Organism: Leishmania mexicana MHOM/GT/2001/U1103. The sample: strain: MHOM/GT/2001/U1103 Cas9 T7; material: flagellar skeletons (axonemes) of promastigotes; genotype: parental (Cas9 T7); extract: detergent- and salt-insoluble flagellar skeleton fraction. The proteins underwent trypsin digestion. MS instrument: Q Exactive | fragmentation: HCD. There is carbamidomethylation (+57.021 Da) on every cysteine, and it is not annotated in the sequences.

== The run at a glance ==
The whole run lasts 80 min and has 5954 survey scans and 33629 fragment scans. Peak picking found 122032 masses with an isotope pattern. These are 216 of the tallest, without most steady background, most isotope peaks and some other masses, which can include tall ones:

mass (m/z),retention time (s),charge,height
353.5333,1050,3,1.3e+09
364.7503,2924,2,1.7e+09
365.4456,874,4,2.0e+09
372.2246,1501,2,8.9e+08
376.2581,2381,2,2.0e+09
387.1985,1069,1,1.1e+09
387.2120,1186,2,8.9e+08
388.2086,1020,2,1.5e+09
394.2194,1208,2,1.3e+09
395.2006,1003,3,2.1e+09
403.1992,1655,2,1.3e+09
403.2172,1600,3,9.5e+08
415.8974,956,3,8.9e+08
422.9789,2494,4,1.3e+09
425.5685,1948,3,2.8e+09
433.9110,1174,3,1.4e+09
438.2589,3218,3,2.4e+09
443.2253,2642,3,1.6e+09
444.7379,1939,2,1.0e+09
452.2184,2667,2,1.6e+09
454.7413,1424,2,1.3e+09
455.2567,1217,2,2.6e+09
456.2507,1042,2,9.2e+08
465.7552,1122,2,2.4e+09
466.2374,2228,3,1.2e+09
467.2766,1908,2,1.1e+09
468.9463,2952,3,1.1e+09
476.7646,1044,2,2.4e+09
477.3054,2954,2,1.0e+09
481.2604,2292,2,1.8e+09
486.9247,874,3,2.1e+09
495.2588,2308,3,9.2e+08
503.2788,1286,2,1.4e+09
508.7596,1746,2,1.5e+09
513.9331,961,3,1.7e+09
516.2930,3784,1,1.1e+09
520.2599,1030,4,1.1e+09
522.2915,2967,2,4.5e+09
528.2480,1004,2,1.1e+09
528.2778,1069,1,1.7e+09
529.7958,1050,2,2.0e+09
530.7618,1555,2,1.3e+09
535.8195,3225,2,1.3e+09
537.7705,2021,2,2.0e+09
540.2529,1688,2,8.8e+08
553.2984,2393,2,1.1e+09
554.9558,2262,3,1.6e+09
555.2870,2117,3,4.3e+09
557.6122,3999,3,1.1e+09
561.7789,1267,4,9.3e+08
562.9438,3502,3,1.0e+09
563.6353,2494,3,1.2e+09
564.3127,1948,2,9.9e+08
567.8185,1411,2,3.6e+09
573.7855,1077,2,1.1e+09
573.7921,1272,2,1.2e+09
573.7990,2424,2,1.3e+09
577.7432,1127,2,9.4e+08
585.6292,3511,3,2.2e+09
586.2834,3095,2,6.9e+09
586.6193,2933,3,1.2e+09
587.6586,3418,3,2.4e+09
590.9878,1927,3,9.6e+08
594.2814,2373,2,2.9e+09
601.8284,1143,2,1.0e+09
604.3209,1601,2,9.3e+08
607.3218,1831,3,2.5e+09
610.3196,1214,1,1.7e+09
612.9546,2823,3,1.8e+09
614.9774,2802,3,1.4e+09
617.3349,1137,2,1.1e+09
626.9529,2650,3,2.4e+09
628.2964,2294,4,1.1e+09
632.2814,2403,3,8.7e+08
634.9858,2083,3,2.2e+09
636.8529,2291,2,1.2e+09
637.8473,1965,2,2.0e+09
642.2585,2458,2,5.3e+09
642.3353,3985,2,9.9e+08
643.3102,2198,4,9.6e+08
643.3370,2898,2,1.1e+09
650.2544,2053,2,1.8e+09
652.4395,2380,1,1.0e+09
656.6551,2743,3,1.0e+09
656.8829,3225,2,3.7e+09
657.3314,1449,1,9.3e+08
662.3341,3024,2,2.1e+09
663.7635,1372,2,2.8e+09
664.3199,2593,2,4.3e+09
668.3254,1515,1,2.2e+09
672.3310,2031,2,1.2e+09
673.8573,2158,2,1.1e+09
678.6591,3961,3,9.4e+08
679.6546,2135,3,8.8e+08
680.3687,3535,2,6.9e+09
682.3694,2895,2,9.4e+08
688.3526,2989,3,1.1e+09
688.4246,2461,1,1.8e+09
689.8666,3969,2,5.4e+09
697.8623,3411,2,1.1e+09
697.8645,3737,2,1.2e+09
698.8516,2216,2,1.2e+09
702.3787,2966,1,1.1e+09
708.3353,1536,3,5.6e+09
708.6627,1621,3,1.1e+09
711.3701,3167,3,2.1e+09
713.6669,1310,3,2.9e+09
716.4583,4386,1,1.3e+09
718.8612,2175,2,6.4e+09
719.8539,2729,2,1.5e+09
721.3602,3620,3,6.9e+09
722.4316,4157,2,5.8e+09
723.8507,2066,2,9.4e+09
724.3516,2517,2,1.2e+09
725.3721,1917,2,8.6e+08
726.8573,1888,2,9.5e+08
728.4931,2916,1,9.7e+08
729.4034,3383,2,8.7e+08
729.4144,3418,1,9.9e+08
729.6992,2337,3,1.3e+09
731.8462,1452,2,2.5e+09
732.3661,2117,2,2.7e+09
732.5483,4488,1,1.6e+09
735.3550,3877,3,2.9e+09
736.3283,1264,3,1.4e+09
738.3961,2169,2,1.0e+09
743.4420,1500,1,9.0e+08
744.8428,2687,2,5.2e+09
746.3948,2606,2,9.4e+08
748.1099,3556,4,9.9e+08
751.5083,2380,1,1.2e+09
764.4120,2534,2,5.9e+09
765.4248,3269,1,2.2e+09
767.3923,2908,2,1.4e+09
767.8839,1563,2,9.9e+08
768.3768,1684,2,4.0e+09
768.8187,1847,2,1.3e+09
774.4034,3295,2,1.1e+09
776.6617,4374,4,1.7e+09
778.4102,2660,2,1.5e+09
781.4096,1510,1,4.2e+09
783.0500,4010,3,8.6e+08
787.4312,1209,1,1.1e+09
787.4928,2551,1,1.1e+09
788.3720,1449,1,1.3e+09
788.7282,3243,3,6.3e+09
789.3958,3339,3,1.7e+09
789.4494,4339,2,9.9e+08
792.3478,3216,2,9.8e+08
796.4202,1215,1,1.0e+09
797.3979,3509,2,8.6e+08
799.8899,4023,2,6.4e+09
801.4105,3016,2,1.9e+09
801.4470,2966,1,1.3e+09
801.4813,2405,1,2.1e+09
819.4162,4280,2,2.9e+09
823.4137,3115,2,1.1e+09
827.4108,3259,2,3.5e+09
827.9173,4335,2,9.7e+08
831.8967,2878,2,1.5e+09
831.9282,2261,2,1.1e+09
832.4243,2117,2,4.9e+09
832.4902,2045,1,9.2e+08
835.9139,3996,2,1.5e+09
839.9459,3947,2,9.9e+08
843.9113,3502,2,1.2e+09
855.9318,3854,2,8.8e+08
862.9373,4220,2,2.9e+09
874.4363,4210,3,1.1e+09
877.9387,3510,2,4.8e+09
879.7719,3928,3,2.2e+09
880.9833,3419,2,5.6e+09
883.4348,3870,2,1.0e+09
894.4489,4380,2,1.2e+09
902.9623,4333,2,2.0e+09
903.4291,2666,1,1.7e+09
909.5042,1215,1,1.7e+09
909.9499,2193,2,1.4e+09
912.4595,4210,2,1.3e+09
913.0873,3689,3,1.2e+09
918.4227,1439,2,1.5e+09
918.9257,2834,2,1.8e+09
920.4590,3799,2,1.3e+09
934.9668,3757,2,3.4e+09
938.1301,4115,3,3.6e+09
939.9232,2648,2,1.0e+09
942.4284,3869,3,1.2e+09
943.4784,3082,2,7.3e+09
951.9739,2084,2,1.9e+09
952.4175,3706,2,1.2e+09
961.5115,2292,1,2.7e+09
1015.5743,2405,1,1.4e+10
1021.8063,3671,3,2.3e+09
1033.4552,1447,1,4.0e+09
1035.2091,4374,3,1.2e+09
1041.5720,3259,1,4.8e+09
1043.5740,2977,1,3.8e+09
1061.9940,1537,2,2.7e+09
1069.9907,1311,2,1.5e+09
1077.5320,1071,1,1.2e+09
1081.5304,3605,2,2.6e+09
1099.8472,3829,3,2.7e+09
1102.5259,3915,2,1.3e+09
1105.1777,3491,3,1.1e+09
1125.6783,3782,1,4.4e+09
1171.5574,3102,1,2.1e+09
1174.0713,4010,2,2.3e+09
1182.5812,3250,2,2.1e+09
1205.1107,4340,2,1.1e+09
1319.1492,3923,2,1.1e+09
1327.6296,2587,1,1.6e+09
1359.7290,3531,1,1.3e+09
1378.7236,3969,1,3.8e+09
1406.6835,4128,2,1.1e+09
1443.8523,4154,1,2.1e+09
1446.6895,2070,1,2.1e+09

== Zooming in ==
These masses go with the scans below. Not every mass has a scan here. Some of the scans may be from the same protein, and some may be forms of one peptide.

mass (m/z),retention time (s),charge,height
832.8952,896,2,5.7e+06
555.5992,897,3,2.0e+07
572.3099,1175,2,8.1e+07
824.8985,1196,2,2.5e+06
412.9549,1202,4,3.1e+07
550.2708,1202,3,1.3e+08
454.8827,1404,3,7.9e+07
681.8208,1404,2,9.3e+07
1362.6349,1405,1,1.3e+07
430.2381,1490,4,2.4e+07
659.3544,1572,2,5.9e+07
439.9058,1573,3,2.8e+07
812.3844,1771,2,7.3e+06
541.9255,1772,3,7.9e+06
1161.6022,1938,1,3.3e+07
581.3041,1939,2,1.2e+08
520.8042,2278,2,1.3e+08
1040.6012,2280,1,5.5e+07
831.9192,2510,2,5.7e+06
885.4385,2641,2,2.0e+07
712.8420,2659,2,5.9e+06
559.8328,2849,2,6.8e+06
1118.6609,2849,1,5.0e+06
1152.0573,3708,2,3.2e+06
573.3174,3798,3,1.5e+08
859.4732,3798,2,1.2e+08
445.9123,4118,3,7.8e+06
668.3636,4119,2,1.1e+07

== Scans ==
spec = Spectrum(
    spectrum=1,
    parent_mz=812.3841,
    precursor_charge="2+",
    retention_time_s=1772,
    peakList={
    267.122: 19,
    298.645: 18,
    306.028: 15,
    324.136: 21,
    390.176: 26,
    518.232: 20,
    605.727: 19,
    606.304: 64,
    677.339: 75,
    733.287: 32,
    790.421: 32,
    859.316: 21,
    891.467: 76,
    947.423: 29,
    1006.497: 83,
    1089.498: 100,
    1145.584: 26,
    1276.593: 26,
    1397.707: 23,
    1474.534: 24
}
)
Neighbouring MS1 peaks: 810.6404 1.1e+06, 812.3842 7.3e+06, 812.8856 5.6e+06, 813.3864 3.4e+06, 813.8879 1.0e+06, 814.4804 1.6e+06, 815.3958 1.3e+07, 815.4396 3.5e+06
Peak labels: 390.176: y3-NH3, 518.232: y4-NH3, 606.304: y5, 677.339: y6, 733.287: b6, 790.421: y7, 891.467: y8, 947.423: b8, 1006.497: y9, 1089.498: b10
Proposed sequence: MSNERDTLAAQMTR (0.90)
Source protein: Cilia- and flagella-associated protein 58 central coiled coil domain-containing protein (LMXM_36_5020, E9ATT6)

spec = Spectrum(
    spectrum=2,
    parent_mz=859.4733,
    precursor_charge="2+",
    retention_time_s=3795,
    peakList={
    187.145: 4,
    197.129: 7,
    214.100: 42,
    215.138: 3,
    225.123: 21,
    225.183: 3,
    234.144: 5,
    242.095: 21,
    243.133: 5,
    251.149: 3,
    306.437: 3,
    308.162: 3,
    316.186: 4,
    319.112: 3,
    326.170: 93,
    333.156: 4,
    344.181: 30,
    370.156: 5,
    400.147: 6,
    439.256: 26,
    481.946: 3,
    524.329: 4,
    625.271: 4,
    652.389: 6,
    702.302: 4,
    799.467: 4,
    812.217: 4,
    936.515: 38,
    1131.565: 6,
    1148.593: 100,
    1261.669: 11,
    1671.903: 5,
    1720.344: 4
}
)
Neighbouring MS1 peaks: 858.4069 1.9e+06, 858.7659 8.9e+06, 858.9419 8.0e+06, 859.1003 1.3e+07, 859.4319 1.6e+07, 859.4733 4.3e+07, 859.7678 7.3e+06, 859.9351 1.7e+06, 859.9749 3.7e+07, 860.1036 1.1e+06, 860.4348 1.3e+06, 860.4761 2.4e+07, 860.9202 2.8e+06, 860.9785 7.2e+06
Peak labels: 215.138: a2, 225.123: b2-H2O, 243.133: b2, 251.149: int(HI), 316.186: a3, 326.170: b3-H2O, 344.181: b3, 439.256: b4-H2O, 524.329: y4, 625.271: int(PDHFQ), 652.389: y5, 936.515: y7, 1131.565: y9-NH3, 1148.593: y9, 1261.669: y10
Proposed sequence: (ac)-SLTLIPDHFQHIVR (0.99)
Source protein: Putative 40S ribosomal protein S18 (LMXM_36_0930, E9ASL3)

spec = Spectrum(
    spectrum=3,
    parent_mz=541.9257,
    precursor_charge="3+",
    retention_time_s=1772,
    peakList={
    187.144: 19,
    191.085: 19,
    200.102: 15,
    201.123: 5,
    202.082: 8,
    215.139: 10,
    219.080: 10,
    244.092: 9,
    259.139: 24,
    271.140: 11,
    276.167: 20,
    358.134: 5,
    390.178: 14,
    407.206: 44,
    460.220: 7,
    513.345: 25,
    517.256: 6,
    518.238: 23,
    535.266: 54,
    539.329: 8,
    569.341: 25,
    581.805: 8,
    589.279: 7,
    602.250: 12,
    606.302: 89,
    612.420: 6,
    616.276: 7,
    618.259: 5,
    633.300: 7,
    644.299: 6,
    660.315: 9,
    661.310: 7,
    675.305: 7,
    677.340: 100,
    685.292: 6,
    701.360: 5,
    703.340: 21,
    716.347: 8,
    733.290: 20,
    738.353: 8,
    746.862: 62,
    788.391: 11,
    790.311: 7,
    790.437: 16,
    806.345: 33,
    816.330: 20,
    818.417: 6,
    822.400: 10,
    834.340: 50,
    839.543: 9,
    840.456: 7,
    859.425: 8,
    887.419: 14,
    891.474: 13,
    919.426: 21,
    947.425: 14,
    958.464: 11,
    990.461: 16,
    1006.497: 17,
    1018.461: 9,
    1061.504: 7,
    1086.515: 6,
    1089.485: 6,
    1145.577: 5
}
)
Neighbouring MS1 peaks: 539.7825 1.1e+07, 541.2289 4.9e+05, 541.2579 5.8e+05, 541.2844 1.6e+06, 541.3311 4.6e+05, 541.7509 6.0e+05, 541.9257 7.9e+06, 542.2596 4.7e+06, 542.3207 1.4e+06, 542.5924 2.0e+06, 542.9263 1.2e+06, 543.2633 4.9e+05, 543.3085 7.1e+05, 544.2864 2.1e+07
Same neutral mass as scan 1, at another charge and at about the same time. Shared peaks include scan 1's b6, b8, y5, y6, y8 and y9.
Peak labels: 187.144: int(TL-CO), 191.085: a2, 200.102: int(AQ), 202.082: int(SN), 215.139: int(TL), 219.080: b2, 244.092: int(NE), 259.139: y2-NH3, 271.140: int(AAQ), 276.167: y2, 390.178: y3-NH3, 407.206: y3, 517.256: y4-H2O, 518.238: y4-NH3, 535.266: y4, 581.805: y10²⁺, 589.279: y5-NH3, 606.302: y5, 660.315: y6-NH3, 677.340: y6, 703.340: y12²⁺, 733.290: b6, 738.353: y13-NH3²⁺, 746.862: y13²⁺, 806.345: a7, 816.330: b7-H2O, 834.340: b7, 891.474: y8, 919.426: a8, 947.425: b8, 990.461: a9, 1006.497: y9, 1018.461: b9, 1145.577: y10-NH3
Proposed sequence: MSNERDTLAAQMTR (0.99)
Source protein: Cilia- and flagella-associated protein 58 central coiled coil domain-containing protein (LMXM_36_5020, E9ATT6)

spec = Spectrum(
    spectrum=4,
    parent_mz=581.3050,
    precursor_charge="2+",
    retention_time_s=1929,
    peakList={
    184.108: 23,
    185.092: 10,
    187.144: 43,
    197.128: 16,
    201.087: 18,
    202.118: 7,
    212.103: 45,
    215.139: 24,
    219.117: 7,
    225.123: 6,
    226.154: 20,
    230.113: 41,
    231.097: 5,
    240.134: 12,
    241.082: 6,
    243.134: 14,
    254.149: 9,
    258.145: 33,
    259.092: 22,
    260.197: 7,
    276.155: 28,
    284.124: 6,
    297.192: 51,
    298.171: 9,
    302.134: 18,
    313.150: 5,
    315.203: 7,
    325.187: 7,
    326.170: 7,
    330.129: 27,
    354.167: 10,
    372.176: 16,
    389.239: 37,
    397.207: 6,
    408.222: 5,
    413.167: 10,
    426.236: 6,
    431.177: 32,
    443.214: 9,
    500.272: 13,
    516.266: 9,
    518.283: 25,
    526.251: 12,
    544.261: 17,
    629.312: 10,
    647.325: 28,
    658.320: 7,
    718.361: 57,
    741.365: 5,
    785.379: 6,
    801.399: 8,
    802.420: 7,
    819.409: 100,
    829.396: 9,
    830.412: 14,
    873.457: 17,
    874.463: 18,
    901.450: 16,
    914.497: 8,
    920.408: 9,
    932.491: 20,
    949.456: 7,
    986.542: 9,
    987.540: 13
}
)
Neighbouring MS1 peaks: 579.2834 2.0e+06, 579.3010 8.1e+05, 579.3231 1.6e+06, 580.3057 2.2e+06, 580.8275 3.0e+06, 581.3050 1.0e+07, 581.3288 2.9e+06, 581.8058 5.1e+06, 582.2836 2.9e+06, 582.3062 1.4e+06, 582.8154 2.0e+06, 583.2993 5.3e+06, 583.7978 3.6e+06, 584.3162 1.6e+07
Peak labels: 187.144: int(TL-CO), 197.128: int(TL-H2O), 201.087: int(AE), 202.118: a3, 212.103: b3-H2O, 215.139: int(TL), 225.123: int(EL-H2O), 230.113: b3, 231.097: int(EE-CO), 241.082: int(EE-H2O), 243.134: int(EL), 258.145: y2-H2O, 259.092: int(EE), 276.155: y2, 284.124: int(TAE-H2O), 302.134: int(TAE), 325.187: b4-H2O, 330.129: int(AEE), 354.167: int(EEL-H2O), 372.176: int(EEL), 389.239: y3, 426.236: b5-H2O, 431.177: int(TAEE), 443.214: int(AEEL), 500.272: y4-H2O, 518.283: y4, 629.312: y5-H2O, 647.325: y5, 718.361: y6, 801.399: y7-H2O, 819.409: y7, 932.491: y8
Proposed sequence: AGTLTAEELEK (0.99)
Source protein: Putative 40S ribosomal protein S18 (LMXM_36_0930, E9ASL3)

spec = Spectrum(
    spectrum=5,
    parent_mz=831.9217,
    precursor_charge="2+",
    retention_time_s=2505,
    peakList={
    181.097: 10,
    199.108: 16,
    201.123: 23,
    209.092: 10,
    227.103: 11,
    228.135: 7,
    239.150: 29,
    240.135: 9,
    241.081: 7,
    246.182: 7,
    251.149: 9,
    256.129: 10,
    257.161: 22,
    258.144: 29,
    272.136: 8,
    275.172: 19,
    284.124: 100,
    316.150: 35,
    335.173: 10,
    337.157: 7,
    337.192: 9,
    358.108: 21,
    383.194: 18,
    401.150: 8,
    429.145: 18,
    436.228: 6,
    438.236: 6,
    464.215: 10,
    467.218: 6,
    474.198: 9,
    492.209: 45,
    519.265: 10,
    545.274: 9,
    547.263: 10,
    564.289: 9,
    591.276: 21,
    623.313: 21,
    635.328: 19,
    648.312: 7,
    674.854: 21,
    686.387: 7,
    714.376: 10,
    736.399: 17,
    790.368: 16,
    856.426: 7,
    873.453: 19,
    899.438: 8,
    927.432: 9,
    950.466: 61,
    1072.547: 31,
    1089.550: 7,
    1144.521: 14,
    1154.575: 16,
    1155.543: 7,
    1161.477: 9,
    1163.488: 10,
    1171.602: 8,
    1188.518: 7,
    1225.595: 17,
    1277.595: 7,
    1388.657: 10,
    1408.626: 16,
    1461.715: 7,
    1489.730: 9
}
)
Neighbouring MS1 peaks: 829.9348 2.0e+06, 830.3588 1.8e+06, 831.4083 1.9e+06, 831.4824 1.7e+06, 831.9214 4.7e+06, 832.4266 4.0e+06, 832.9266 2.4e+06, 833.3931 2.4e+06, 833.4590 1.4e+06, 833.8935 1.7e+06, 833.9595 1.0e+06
Peak labels: 181.097: a2, 209.092: b2, 257.161: y2-H2O, 258.144: y2-NH3, 275.172: y2, 284.124: int(GPE), 383.194: int(GPEV), 436.228: int(VAQH), 438.236: y3, 464.215: b9²⁺, 474.198: b5-H2O, 492.209: b5, 591.276: b6, 623.313: y5, 736.399: y6, 790.368: b8, 856.426: y7-NH3, 873.453: y7, 899.438: a9, 927.432: b9, 1072.547: y9, 1154.575: b11, 1171.602: y10, 1225.595: b12, 1388.657: b13
Proposed sequence: (pyro)-QPGPEVAQHLNAYQK (0.90)
Source protein: Cilia- and flagella-associated protein 58 central coiled coil domain-containing protein (LMXM_36_5020, E9ATT6)

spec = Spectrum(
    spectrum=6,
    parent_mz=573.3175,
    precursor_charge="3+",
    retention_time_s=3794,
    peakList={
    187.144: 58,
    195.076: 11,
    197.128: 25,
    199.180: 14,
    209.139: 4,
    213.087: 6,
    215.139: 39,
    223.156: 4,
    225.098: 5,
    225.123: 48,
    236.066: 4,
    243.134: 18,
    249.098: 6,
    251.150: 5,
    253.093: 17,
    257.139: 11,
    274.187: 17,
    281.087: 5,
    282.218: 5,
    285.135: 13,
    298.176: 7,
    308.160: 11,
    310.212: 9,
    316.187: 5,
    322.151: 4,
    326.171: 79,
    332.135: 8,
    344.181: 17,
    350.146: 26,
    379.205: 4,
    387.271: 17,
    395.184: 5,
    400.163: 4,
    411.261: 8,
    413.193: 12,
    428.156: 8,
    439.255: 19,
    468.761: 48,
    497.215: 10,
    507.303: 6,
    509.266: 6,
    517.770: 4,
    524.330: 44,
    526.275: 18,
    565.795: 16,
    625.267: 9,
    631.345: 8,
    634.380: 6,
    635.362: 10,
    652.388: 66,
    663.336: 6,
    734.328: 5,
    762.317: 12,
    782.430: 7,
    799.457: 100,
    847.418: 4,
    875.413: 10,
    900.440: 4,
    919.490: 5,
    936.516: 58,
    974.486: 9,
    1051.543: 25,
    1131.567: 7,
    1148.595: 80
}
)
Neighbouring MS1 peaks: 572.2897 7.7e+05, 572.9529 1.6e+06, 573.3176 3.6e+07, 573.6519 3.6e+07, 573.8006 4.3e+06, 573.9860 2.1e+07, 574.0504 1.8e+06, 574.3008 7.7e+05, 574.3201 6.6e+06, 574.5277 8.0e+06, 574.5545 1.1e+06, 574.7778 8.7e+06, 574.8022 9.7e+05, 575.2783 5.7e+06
Same neutral mass as scan 2, in a different charge state and at about the same time. Shared peaks include scan 2's b2, b3, y4, y5, y7 and y9.
Peak labels: 213.087: int(PD), 215.139: a2, 223.156: int(HI-CO), 225.098: int(DH-CO), 225.123: b2-H2O, 243.134: b2, 251.150: int(HI), 253.093: int(DH), 257.139: int(HF-CO), 274.187: y2, 285.135: int(HF), 316.187: a3, 326.171: b3-H2O, 344.181: b3, 350.146: int(PDH), 379.205: int(QHI), 387.271: y3, 400.163: int(DHF), 413.193: int(HFQ), 439.255: b4-H2O, 468.761: y7²⁺, 497.215: int(PDHF), 507.303: y4-NH3, 524.330: y4, 526.275: y8²⁺, 565.795: y9-H2O²⁺, 631.345: y10²⁺, 635.362: y5-NH3, 652.388: y5, 782.430: b7, 799.457: y6, 919.490: b8, 936.516: y7, 1051.543: y8, 1131.567: y9-NH3, 1148.595: y9
Proposed sequence: (ac)-SLTLIPDHFQHIVR (0.99)
Source protein: Putative 40S ribosomal protein S18 (LMXM_36_0930, E9ASL3)

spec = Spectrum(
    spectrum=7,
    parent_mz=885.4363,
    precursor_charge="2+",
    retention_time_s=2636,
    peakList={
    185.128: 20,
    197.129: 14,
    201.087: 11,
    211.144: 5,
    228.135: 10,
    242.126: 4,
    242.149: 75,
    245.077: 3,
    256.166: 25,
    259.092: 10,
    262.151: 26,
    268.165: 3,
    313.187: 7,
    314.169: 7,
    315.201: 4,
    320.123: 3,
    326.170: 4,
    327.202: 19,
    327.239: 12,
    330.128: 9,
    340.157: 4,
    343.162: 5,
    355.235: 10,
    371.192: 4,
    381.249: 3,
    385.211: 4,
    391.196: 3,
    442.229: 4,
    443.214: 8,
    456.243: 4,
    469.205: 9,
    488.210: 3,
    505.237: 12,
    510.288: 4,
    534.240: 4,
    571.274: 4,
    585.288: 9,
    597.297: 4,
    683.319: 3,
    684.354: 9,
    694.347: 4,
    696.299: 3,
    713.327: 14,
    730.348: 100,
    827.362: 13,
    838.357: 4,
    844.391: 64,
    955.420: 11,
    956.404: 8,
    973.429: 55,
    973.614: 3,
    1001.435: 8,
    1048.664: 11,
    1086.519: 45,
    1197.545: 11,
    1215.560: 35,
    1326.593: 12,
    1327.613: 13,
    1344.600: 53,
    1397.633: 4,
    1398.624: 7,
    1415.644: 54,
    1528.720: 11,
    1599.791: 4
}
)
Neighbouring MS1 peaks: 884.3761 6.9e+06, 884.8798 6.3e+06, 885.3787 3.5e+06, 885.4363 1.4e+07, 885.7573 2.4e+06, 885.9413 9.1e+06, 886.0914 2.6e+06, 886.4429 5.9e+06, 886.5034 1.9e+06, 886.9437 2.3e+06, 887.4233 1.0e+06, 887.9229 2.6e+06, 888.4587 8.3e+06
Peak labels: 185.128: int(AL), 201.087: int(AE), 242.149: b3, 256.166: int(AAL), 259.092: int(EE), 262.151: y2, 314.169: int(LAE), 327.202: int(AALA), 327.239: a4, 330.128: int(AEE), 355.235: b4, 385.211: int(ALAE), 391.196: y3, 443.214: int(LAEE), 469.205: int(ENPQ), 488.210: y4-NH3, 505.237: y4, 684.354: b7, 713.327: y6-NH3, 730.348: y6, 827.362: y7-NH3, 844.391: y7, 955.420: y8-H2O, 956.404: y8-NH3, 973.429: y8, 1086.519: y9, 1197.545: y10-H2O, 1215.560: y10, 1326.593: y11-H2O, 1344.600: y11, 1397.633: y12-H2O, 1398.624: y12-NH3, 1415.644: y12, 1528.720: y13
Proposed sequence: VAALAEELENPQNESR (0.99)
Source protein: Cilia- and flagella-associated protein 58 central coiled coil domain-containing protein (LMXM_36_5020, E9ATT6)

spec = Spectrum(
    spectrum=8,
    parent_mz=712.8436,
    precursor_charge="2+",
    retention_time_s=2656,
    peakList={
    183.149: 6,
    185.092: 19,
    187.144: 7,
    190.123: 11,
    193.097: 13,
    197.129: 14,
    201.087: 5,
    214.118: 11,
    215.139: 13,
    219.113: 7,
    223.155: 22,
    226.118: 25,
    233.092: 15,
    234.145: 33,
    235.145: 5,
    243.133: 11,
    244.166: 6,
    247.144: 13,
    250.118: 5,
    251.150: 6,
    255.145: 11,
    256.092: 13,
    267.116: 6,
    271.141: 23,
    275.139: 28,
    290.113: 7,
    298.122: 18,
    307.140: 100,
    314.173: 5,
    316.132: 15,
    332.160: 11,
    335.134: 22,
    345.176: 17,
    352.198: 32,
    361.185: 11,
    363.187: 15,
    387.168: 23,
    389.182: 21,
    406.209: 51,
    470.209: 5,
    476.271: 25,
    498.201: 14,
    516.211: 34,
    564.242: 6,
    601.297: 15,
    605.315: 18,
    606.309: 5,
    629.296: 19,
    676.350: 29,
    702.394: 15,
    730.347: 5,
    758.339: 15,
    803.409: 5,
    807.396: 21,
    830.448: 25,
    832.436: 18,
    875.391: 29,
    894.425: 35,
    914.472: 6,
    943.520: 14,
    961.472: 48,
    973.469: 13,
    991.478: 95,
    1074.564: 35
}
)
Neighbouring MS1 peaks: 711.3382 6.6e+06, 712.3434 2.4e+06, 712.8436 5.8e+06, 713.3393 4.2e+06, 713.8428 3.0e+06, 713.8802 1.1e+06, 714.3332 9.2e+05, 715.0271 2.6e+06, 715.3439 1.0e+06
Peak labels: 214.118: b3, 234.145: y2, 271.141: b4, 298.122: int(PSM-H2O), 314.173: int(AEL), 316.132: int(PSM), 335.134: int(GGGY), 345.176: y3-H2O, 363.187: y3, 387.168: int(PSMA), 476.271: y4, 516.211: int(PSMAE), 605.315: y5, 629.296: int(PSMAEL), 676.350: y6, 807.396: y7, 894.425: y8, 973.469: y9-H2O, 991.478: y9
Proposed sequence: VGGGYPSMAELESK (0.99)
Source protein: Cilia- and flagella-associated protein 58 central coiled coil domain-containing protein (LMXM_36_5020, E9ATT6)

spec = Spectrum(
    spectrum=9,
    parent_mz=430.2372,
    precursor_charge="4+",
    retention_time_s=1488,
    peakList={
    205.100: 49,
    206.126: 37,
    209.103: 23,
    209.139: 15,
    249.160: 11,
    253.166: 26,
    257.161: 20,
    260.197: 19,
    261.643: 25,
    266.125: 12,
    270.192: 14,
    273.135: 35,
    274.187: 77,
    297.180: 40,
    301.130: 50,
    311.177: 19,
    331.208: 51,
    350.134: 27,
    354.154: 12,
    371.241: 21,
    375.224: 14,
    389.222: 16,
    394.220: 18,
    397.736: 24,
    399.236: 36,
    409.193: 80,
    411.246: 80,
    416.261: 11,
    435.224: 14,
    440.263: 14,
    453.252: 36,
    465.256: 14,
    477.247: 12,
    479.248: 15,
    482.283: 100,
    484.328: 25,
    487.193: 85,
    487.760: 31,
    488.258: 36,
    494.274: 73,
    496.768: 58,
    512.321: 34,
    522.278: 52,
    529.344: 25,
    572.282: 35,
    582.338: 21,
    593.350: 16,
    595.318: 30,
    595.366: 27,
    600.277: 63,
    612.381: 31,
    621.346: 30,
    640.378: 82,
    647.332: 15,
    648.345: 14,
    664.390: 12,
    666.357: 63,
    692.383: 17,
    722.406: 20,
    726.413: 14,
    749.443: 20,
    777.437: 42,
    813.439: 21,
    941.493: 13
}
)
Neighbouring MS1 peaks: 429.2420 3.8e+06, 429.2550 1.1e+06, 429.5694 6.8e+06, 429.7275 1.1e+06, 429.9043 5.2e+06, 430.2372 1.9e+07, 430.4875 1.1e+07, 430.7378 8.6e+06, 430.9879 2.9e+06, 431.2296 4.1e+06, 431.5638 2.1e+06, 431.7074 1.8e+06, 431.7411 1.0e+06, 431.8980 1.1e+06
Peak labels: 206.126: y3²⁺, 209.103: int(AH), 253.166: b2-NH3, 257.161: y2-NH3, 266.125: int(QH), 270.192: b2, 274.187: y2, 371.241: a3, 389.222: b6²⁺, 394.220: y3-NH3, 399.236: b3, 411.246: y3, 453.252: b7²⁺, 465.256: y4-NH3, 482.283: y4, 484.328: a4, 487.760: b8-H2O²⁺, 488.258: b8-NH3²⁺, 496.768: b8²⁺, 512.321: b4, 595.366: y5, 612.381: a5, 640.378: b5, 726.413: y6, 749.443: a6, 777.437: b6, 813.439: y7, 941.493: y8
Proposed sequence: LREIQHQSMLAHVR (0.99)
Source protein: Cilia- and flagella-associated protein 58 central coiled coil domain-containing protein (LMXM_36_5020, E9ATT6)

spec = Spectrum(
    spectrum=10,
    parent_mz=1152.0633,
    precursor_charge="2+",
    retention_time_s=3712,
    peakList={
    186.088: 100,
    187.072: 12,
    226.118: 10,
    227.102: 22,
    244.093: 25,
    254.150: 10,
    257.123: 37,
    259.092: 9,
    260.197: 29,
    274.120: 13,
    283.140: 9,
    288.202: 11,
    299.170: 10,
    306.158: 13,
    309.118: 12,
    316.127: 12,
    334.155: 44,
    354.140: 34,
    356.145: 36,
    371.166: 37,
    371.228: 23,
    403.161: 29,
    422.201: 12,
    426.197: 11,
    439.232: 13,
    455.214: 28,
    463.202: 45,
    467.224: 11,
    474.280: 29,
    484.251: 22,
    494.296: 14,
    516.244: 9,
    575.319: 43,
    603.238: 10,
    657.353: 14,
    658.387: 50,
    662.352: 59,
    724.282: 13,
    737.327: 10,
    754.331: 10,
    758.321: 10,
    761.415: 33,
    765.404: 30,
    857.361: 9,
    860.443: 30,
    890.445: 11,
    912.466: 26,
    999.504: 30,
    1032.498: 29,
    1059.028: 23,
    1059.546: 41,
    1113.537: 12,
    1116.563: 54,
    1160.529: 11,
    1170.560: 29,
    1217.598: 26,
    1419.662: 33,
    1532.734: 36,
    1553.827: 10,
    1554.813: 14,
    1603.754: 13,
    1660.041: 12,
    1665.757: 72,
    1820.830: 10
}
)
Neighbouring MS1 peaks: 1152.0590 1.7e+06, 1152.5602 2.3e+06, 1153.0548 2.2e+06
Peak labels: 186.088: b2, 257.123: b3, 260.197: y2, 299.170: int(ANI), 354.140: b4-NH3, 356.145: int(PEE), 371.166: b4, 371.228: y3-H2O, 403.161: int(SWE), 455.214: int(PEEV), 467.224: b5-NH3, 484.251: b5, 516.244: int(SWEI), 575.319: y4, 662.352: y5, 754.331: b8-NH3, 761.415: y6, 890.445: y7, 1116.563: y9, 1217.598: y10, 1419.662: y12, 1532.734: y13, 1603.754: y14
Proposed sequence: ANANIDTALSDTPEEVSWEIK (0.90)
Source protein: Uncharacterized protein (LMXM_36_0030, E9ASC0)

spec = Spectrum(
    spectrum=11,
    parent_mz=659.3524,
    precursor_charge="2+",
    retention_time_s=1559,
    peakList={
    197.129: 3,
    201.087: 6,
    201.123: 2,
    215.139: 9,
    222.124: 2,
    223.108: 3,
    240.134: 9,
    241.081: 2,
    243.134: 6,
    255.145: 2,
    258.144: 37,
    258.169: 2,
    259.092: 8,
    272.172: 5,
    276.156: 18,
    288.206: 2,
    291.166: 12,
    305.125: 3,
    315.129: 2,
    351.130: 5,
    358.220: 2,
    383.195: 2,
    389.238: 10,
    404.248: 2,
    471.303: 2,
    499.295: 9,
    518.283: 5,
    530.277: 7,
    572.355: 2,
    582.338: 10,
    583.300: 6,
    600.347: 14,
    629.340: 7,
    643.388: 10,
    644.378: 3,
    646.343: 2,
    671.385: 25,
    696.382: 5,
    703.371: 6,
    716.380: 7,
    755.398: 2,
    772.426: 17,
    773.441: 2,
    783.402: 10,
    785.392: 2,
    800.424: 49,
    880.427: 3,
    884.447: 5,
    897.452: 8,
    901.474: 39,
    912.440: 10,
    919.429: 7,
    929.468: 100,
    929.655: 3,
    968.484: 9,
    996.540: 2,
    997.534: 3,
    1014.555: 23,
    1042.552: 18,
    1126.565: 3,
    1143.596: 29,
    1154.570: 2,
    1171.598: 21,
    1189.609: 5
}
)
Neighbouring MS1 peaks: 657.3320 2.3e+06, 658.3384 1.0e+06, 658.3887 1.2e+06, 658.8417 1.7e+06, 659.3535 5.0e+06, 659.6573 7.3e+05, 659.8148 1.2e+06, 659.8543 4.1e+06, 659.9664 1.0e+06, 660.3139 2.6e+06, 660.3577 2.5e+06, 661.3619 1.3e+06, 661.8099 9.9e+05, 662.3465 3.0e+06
Compared with scan 4, the neutral mass is about 156.09 Da heavier. Recurring here: that scan's y2, y3 and y4.
Peak labels: 197.129: int(TL-H2O), 201.087: int(AE), 215.139: int(TL), 241.081: int(EE-H2O), 243.134: int(EL), 258.144: y2-H2O, 259.092: int(EE), 276.156: y2, 389.238: y3, 471.303: a5, 499.295: b5, 518.283: y4, 572.355: a6, 582.338: b6-H2O, 600.347: b6, 643.388: a7, 671.385: b7, 783.402: b8-NH3, 800.424: b8, 901.474: a9, 912.440: b9-NH3, 929.468: b9, 1014.555: a10, 1042.552: b10, 1143.596: y11-H2O, 1154.570: b11-NH3, 1171.598: b11
Proposed sequence: RAGTLTAEELEK (0.99)
Source protein: Putative 40S ribosomal protein S18 (LMXM_36_0930, E9ASL3)

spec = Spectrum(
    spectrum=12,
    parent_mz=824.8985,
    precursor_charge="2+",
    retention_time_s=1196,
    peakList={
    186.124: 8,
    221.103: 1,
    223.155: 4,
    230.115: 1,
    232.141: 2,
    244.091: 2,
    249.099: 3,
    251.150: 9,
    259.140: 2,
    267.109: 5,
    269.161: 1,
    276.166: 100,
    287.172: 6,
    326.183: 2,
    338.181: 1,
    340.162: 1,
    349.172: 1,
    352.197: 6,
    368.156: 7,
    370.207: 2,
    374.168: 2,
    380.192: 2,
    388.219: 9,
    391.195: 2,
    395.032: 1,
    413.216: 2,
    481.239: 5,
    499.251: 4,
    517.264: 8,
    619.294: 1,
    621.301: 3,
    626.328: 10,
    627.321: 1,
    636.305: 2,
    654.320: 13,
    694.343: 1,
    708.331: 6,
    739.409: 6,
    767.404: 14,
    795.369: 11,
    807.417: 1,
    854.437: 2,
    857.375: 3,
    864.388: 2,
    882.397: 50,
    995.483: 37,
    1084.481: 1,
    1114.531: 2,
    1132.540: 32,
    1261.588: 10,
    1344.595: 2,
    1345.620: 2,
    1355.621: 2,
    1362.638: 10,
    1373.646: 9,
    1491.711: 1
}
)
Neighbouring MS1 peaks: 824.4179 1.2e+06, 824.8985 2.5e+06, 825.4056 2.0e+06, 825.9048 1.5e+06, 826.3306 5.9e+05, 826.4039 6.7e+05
Peak labels: 186.124: int(GK), 223.155: int(HL-CO), 249.099: int(EH-H2O), 251.150: int(HL), 259.140: y2-NH3, 267.109: int(EH), 269.161: b3-H2O, 276.166: y2, 287.172: b3, 338.181: int(HLS), 368.156: int(TEH), 370.207: b4-H2O, 374.168: y3-NH3, 380.192: int(EHL), 388.219: b4, 391.195: y3, 481.239: int(TEHL), 499.251: b5-H2O, 517.264: b5, 621.301: y5, 626.328: a6, 636.305: b6-H2O, 654.320: b6, 708.331: y6, 739.409: a7, 767.404: b7, 795.369: y7, 854.437: b8, 864.388: y8-H2O, 882.397: y8, 995.483: y9, 1114.531: y10-H2O, 1132.540: y10, 1261.588: y11, 1345.620: y12-NH3, 1355.621: b13-H2O, 1362.638: y12, 1373.646: b13
Proposed sequence: TGKTEHLSSSMVDTR (0.99)
Source protein: Putative 40S ribosomal protein S18 (LMXM_36_0930, E9ASL3)

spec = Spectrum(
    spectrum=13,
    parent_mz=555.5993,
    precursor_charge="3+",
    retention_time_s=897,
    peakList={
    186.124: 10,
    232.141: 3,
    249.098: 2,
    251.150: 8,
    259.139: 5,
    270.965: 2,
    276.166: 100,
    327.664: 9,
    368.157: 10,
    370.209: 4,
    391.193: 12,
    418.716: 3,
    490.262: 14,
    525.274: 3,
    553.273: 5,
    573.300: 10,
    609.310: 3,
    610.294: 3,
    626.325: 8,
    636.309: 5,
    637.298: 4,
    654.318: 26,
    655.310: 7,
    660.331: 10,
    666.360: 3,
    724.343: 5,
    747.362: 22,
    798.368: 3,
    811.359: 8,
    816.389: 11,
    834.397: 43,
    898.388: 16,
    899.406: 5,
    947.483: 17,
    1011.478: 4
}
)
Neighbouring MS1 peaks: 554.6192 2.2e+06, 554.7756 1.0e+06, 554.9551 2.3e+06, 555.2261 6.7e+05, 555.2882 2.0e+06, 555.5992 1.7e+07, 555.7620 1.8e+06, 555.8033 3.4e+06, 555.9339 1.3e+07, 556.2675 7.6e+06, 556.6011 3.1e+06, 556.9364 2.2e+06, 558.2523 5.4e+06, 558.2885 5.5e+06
Against scan 12, the neutral mass is about 15.99 Da heavier. Shared peaks include scan 12's b6, y2 and y3. Moved by the same mass: that scan's y5 to 637.298, y7 to 811.359, y8 to 898.388, y9 to 1011.478.
Peak labels: 186.124: int(GK), 251.150: int(HL), 276.166: y2, 327.664: b6²⁺, 368.157: int(TEH), 370.209: b4-H2O, 391.193: y3, 418.716: b8-H2O²⁺, 490.262: y4, 573.300: y5-CH4SO, 626.325: a6, 636.309: b6-H2O, 637.298: y5, 654.318: b6, 660.331: y6-CH4SO, 747.362: y7-CH4SO, 811.359: y7, 834.397: y8-CH4SO, 898.388: y8, 947.483: y9-CH4SO, 1011.478: y9
Proposed sequence: TGKTEHLSSSM(ox)VDTR (0.90)
Source protein: Putative 40S ribosomal protein S18 (LMXM_36_0930, E9ASL3)

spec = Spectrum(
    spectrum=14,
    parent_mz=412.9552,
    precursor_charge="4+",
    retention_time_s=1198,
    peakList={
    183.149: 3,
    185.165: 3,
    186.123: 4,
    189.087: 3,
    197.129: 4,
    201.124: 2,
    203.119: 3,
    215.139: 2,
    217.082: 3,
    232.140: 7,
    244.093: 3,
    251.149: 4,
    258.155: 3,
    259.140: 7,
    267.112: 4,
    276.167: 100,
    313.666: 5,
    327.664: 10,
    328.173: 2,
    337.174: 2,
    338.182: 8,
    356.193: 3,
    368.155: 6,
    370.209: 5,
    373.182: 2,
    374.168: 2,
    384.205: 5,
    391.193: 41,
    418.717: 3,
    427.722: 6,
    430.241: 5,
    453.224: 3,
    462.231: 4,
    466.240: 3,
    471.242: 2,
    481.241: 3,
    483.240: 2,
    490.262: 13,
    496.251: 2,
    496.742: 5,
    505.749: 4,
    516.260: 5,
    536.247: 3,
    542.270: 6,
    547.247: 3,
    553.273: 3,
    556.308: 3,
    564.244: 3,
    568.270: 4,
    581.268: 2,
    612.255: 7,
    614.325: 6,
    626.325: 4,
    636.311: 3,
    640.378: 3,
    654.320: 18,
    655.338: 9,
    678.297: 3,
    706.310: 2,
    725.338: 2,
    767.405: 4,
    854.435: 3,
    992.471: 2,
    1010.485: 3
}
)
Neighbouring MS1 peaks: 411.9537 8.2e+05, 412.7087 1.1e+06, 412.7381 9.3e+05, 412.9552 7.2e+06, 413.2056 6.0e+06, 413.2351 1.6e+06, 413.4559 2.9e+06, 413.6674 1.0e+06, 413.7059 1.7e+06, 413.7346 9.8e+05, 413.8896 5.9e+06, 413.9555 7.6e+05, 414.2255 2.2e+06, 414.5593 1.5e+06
The same neutral mass as scan 12, at another charge and at about the same time. Recurring here: that scan's b6, b7, b8, y2 and y3.
Peak labels: 186.123: int(GK), 189.087: int(DT-CO), 201.124: int(LS), 217.082: int(DT), 251.149: int(HL), 258.155: y2-H2O, 259.140: y2-NH3, 276.167: y2, 327.664: b6²⁺, 338.182: int(HLS), 368.155: int(TEH), 370.209: b4-H2O, 373.182: y3-H2O, 374.168: y3-NH3, 384.205: b7²⁺, 391.193: y3, 418.717: b8-H2O²⁺, 427.722: b8²⁺, 462.231: b9-H2O²⁺, 471.242: b9²⁺, 481.241: int(TEHL), 490.262: y4, 496.251: int(KTEH), 505.749: b10-H2O²⁺, 626.325: a6, 636.311: b6-H2O, 654.320: b6, 767.405: b7, 854.435: b8, 1010.485: b10-H2O
Proposed sequence: TGKTEHLSSSMVDTR (0.99)
Source protein: Putative 40S ribosomal protein S18 (LMXM_36_0930, E9ASL3)

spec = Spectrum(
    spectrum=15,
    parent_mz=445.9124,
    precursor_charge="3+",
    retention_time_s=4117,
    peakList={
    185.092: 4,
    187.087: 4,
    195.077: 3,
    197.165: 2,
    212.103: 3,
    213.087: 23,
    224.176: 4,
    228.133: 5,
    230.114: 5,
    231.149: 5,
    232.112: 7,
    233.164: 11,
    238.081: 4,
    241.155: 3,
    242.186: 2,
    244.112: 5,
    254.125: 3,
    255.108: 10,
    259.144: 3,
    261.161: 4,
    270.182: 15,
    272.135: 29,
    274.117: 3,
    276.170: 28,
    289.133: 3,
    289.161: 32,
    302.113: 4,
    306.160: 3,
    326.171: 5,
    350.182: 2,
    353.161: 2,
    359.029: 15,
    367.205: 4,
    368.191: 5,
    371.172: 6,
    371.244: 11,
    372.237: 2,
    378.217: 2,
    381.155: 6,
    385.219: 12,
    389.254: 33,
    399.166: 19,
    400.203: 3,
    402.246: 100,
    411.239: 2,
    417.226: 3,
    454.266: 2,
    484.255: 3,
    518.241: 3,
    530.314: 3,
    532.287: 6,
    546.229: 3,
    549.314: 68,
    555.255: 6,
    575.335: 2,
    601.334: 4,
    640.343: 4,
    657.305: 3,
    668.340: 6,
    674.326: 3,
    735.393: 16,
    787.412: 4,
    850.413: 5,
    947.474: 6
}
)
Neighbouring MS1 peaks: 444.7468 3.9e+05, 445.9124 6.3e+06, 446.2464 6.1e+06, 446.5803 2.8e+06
Peak labels: 185.092: int(PD-CO), 213.087: int(PD), 228.133: int(LN), 233.164: int(FL-CO), 242.186: int(KI), 259.144: b2-NH3, 261.161: int(FL), 272.135: y2-NH3, 274.117: int(DW-CO), 276.170: b2, 289.161: y2, 302.113: int(DW), 326.171: int(IPD), 371.244: b3-H2O, 385.219: y3-NH3, 389.254: b3, 399.166: int(PDW), 402.246: y3, 454.266: int(KIPD), 532.287: y4-NH3, 549.314: y4, 601.334: b5, 735.393: y5, 787.412: b6, 850.413: y6, 947.474: y7
Proposed sequence: FKIPDWFLNR (0.99)
Source protein: Putative 40S ribosomal protein S18 (LMXM_36_0930, E9ASL3)

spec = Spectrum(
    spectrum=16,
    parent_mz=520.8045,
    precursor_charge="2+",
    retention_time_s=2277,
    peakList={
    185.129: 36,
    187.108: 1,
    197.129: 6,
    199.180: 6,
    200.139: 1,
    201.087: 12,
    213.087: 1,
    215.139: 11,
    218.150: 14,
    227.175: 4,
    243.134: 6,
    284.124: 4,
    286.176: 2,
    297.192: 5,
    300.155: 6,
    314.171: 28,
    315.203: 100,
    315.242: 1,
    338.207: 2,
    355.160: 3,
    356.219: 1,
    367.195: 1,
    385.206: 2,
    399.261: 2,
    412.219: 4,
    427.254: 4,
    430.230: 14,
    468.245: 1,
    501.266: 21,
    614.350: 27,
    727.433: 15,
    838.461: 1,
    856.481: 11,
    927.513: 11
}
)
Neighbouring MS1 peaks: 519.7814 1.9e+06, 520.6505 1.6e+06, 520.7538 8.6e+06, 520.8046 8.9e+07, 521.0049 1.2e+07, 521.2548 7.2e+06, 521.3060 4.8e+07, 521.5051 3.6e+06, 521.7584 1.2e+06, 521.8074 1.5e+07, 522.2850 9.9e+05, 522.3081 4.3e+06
Peak labels: 185.129: b2, 199.180: int(II-CO), 200.139: y2-H2O, 201.087: int(AE), 213.087: int(DP), 215.139: int(EI-CO), 218.150: y2, 227.175: int(II), 243.134: int(EI), 284.124: int(ADP), 286.176: a3, 297.192: y3-H2O, 300.155: int(IAD), 314.171: b3, 315.203: y3, 338.207: int(EII-H2O), 355.160: int(ADPA), 356.219: int(EII), 399.261: a4, 412.219: y4-H2O, 427.254: b4, 430.230: y4, 501.266: y5, 614.350: y6, 727.433: y7, 838.461: y8-H2O, 856.481: y8, 927.513: y9
Proposed sequence: IAEIIADPAK (0.99)
Source protein: Putative 40S ribosomal protein S18 (LMXM_36_0930, E9ASL3)

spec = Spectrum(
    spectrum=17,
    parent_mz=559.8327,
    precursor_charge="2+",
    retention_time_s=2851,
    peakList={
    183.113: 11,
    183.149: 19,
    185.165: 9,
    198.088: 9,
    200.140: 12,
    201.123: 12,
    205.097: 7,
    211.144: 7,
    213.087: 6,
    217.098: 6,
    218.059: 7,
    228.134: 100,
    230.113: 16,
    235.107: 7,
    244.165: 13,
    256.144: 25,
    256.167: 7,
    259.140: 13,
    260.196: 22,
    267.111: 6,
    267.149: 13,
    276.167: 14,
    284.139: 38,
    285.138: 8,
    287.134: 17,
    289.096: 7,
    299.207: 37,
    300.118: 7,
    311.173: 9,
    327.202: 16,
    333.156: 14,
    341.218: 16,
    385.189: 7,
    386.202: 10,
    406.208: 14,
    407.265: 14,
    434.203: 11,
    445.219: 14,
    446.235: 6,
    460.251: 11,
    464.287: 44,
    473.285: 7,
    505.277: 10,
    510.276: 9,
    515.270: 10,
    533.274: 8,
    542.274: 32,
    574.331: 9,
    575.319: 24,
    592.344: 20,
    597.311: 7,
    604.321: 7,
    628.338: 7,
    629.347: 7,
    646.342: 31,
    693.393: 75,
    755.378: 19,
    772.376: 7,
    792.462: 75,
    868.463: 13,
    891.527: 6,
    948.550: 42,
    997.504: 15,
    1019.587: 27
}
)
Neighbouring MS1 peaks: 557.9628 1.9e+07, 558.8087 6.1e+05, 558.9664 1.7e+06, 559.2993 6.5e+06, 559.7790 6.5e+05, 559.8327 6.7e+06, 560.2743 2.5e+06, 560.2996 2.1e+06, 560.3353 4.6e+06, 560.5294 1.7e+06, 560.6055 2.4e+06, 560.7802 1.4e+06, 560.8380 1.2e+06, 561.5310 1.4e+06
Peak labels: 183.113: int(VT-H2O), 200.140: a3, 201.123: int(VT), 205.097: int(GF), 228.134: b3, 230.113: int(TQ), 256.167: int(GVV), 260.196: y2, 287.134: int(TQG), 299.207: a4, 327.202: b4, 333.156: int(QGF), 386.202: int(VTQG), 407.265: y3, 434.203: int(TQGF), 464.287: y4, 575.319: y5-NH3, 592.344: y5, 693.393: y6, 792.462: y7, 891.527: y8, 948.550: y9, 1019.587: y10
Proposed sequence: VAGVVTQGFLK (0.99)
Source protein: Uncharacterized protein (LMXM_36_0030, E9ASC0)

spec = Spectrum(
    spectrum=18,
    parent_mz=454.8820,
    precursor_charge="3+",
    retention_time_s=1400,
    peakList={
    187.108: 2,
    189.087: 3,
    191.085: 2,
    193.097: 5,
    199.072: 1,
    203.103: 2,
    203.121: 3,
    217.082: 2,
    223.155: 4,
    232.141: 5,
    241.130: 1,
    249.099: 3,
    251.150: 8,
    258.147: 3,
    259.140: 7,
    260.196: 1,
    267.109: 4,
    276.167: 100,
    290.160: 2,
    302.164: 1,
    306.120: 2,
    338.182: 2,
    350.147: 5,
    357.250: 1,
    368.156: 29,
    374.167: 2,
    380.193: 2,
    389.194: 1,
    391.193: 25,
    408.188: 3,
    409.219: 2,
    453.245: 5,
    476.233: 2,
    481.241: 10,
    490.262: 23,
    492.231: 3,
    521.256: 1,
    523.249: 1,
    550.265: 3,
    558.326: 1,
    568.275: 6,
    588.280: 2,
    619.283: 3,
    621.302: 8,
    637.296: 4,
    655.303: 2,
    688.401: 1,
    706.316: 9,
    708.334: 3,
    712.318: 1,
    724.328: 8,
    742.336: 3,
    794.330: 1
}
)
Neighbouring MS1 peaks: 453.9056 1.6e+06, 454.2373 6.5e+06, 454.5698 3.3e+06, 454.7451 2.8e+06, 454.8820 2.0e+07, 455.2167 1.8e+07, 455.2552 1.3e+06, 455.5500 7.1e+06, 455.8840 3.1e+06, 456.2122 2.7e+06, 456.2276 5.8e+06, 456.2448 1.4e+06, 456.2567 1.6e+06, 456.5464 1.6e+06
Compared with scan 12, this peptide measures about 286.16 Da lighter. Shared peaks include scan 12's y2, y3, y5 and y6. Moved by the same mass: that scan's b6 to 368.156 (b3 here), b7 to 481.241 (b4 here), b8 to 568.275 (b5 here).
Peak labels: 189.087: int(DT-CO), 199.072: int(DT-H2O), 203.103: a2, 217.082: int(DT), 223.155: int(HL-CO), 249.099: int(EH-H2O), 251.150: int(HL), 259.140: y2-NH3, 267.109: int(EH), 276.167: y2, 338.182: int(HLS), 350.147: b3-H2O, 368.156: b3, 374.167: y3-NH3, 380.193: int(EHL), 391.193: y3, 453.245: a4, 481.241: b4, 490.262: y4, 550.265: b5-H2O, 568.275: b5, 621.302: y5, 637.296: b6-H2O, 655.303: b6, 708.334: y6, 724.328: b7-H2O, 742.336: b7
Proposed sequence: TEHLSSSMVDTR (0.99)
Source protein: Putative 40S ribosomal protein S18 (LMXM_36_0930, E9ASL3)

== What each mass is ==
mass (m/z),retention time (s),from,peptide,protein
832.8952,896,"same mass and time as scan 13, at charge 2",TGKTEHLSSSM(ox)VDTR,Putative 40S ribosomal protein S18 (E9ASL3)
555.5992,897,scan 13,TGKTEHLSSSM(ox)VDTR,Putative 40S ribosomal protein S18 (E9ASL3)
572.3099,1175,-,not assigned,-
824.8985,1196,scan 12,TGKTEHLSSSMVDTR,Putative 40S ribosomal protein S18 (E9ASL3)
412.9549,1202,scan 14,TGKTEHLSSSMVDTR,Putative 40S ribosomal protein S18 (E9ASL3)
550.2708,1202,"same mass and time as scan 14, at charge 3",TGKTEHLSSSMVDTR,Putative 40S ribosomal protein S18 (E9ASL3)
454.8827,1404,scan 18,TEHLSSSMVDTR,Putative 40S ribosomal protein S18 (E9ASL3)
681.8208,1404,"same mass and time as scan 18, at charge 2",TEHLSSSMVDTR,Putative 40S ribosomal protein S18 (E9ASL3)
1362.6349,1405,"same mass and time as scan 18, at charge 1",TEHLSSSMVDTR,Putative 40S ribosomal protein S18 (E9ASL3)
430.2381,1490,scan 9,LREIQHQSMLAHVR,Cilia- and flagella-associated protein 58 central coiled coil domain-containing protein (E9ATT6)
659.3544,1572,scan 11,RAGTLTAEELEK,Putative 40S ribosomal protein S18 (E9ASL3)
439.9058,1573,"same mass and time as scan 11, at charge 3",RAGTLTAEELEK,Putative 40S ribosomal protein S18 (E9ASL3)
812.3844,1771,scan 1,MSNERDTLAAQMTR,Cilia- and flagella-associated protein 58 central coiled coil domain-containing protein (E9ATT6)
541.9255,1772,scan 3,MSNERDTLAAQMTR,Cilia- and flagella-associated protein 58 central coiled coil domain-containing protein (E9ATT6)
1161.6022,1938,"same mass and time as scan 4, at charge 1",AGTLTAEELEK,Putative 40S ribosomal protein S18 (E9ASL3)
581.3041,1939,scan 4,AGTLTAEELEK,Putative 40S ribosomal protein S18 (E9ASL3)
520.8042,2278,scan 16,IAEIIADPAK,Putative 40S ribosomal protein S18 (E9ASL3)
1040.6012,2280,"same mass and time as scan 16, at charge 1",IAEIIADPAK,Putative 40S ribosomal protein S18 (E9ASL3)
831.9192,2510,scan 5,(pyro)-QPGPEVAQHLNAYQK,Cilia- and flagella-associated protein 58 central coiled coil domain-containing protein (E9ATT6)
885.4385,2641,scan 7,VAALAEELENPQNESR,Cilia- and flagella-associated protein 58 central coiled coil domain-containing protein (E9ATT6)
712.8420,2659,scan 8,VGGGYPSMAELESK,Cilia- and flagella-associated protein 58 central coiled coil domain-containing protein (E9ATT6)
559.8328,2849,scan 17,VAGVVTQGFLK,Uncharacterized protein (E9ASC0)
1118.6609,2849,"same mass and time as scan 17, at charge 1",VAGVVTQGFLK,Uncharacterized protein (E9ASC0)
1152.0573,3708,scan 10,ANANIDTALSDTPEEVSWEIK,Uncharacterized protein (E9ASC0)
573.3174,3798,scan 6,(ac)-SLTLIPDHFQHIVR,Putative 40S ribosomal protein S18 (E9ASL3)
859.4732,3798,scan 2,(ac)-SLTLIPDHFQHIVR,Putative 40S ribosomal protein S18 (E9ASL3)
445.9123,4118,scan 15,FKIPDWFLNR,Putative 40S ribosomal protein S18 (E9ASL3)
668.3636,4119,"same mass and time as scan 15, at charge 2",FKIPDWFLNR,Putative 40S ribosomal protein S18 (E9ASL3)

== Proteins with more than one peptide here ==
- Scans 1, 3, 5, 7, 8 and 9: 5 peptides of Cilia- and flagella-associated protein 58 central coiled coil domain-containing protein (LMXM_36_5020, E9ATT6). These scans cover residues 606-619, 659-672, 697-712, 716-729 and 768-782 of its 845 residues.
- Scans 2, 4, 6, 11, 12, 13, 14, 15, 16 and 18: 7 peptides of Putative 40S ribosomal protein S18 (LMXM_36_0930, E9ASL3). These scans cover residues 2-15, 56-87 and 93-107 of its 153 residues.
- Scans 10 and 17: 2 peptides of Uncharacterized protein (LMXM_36_0030, E9ASC0). These scans cover residues 112-143 of its 152 residues.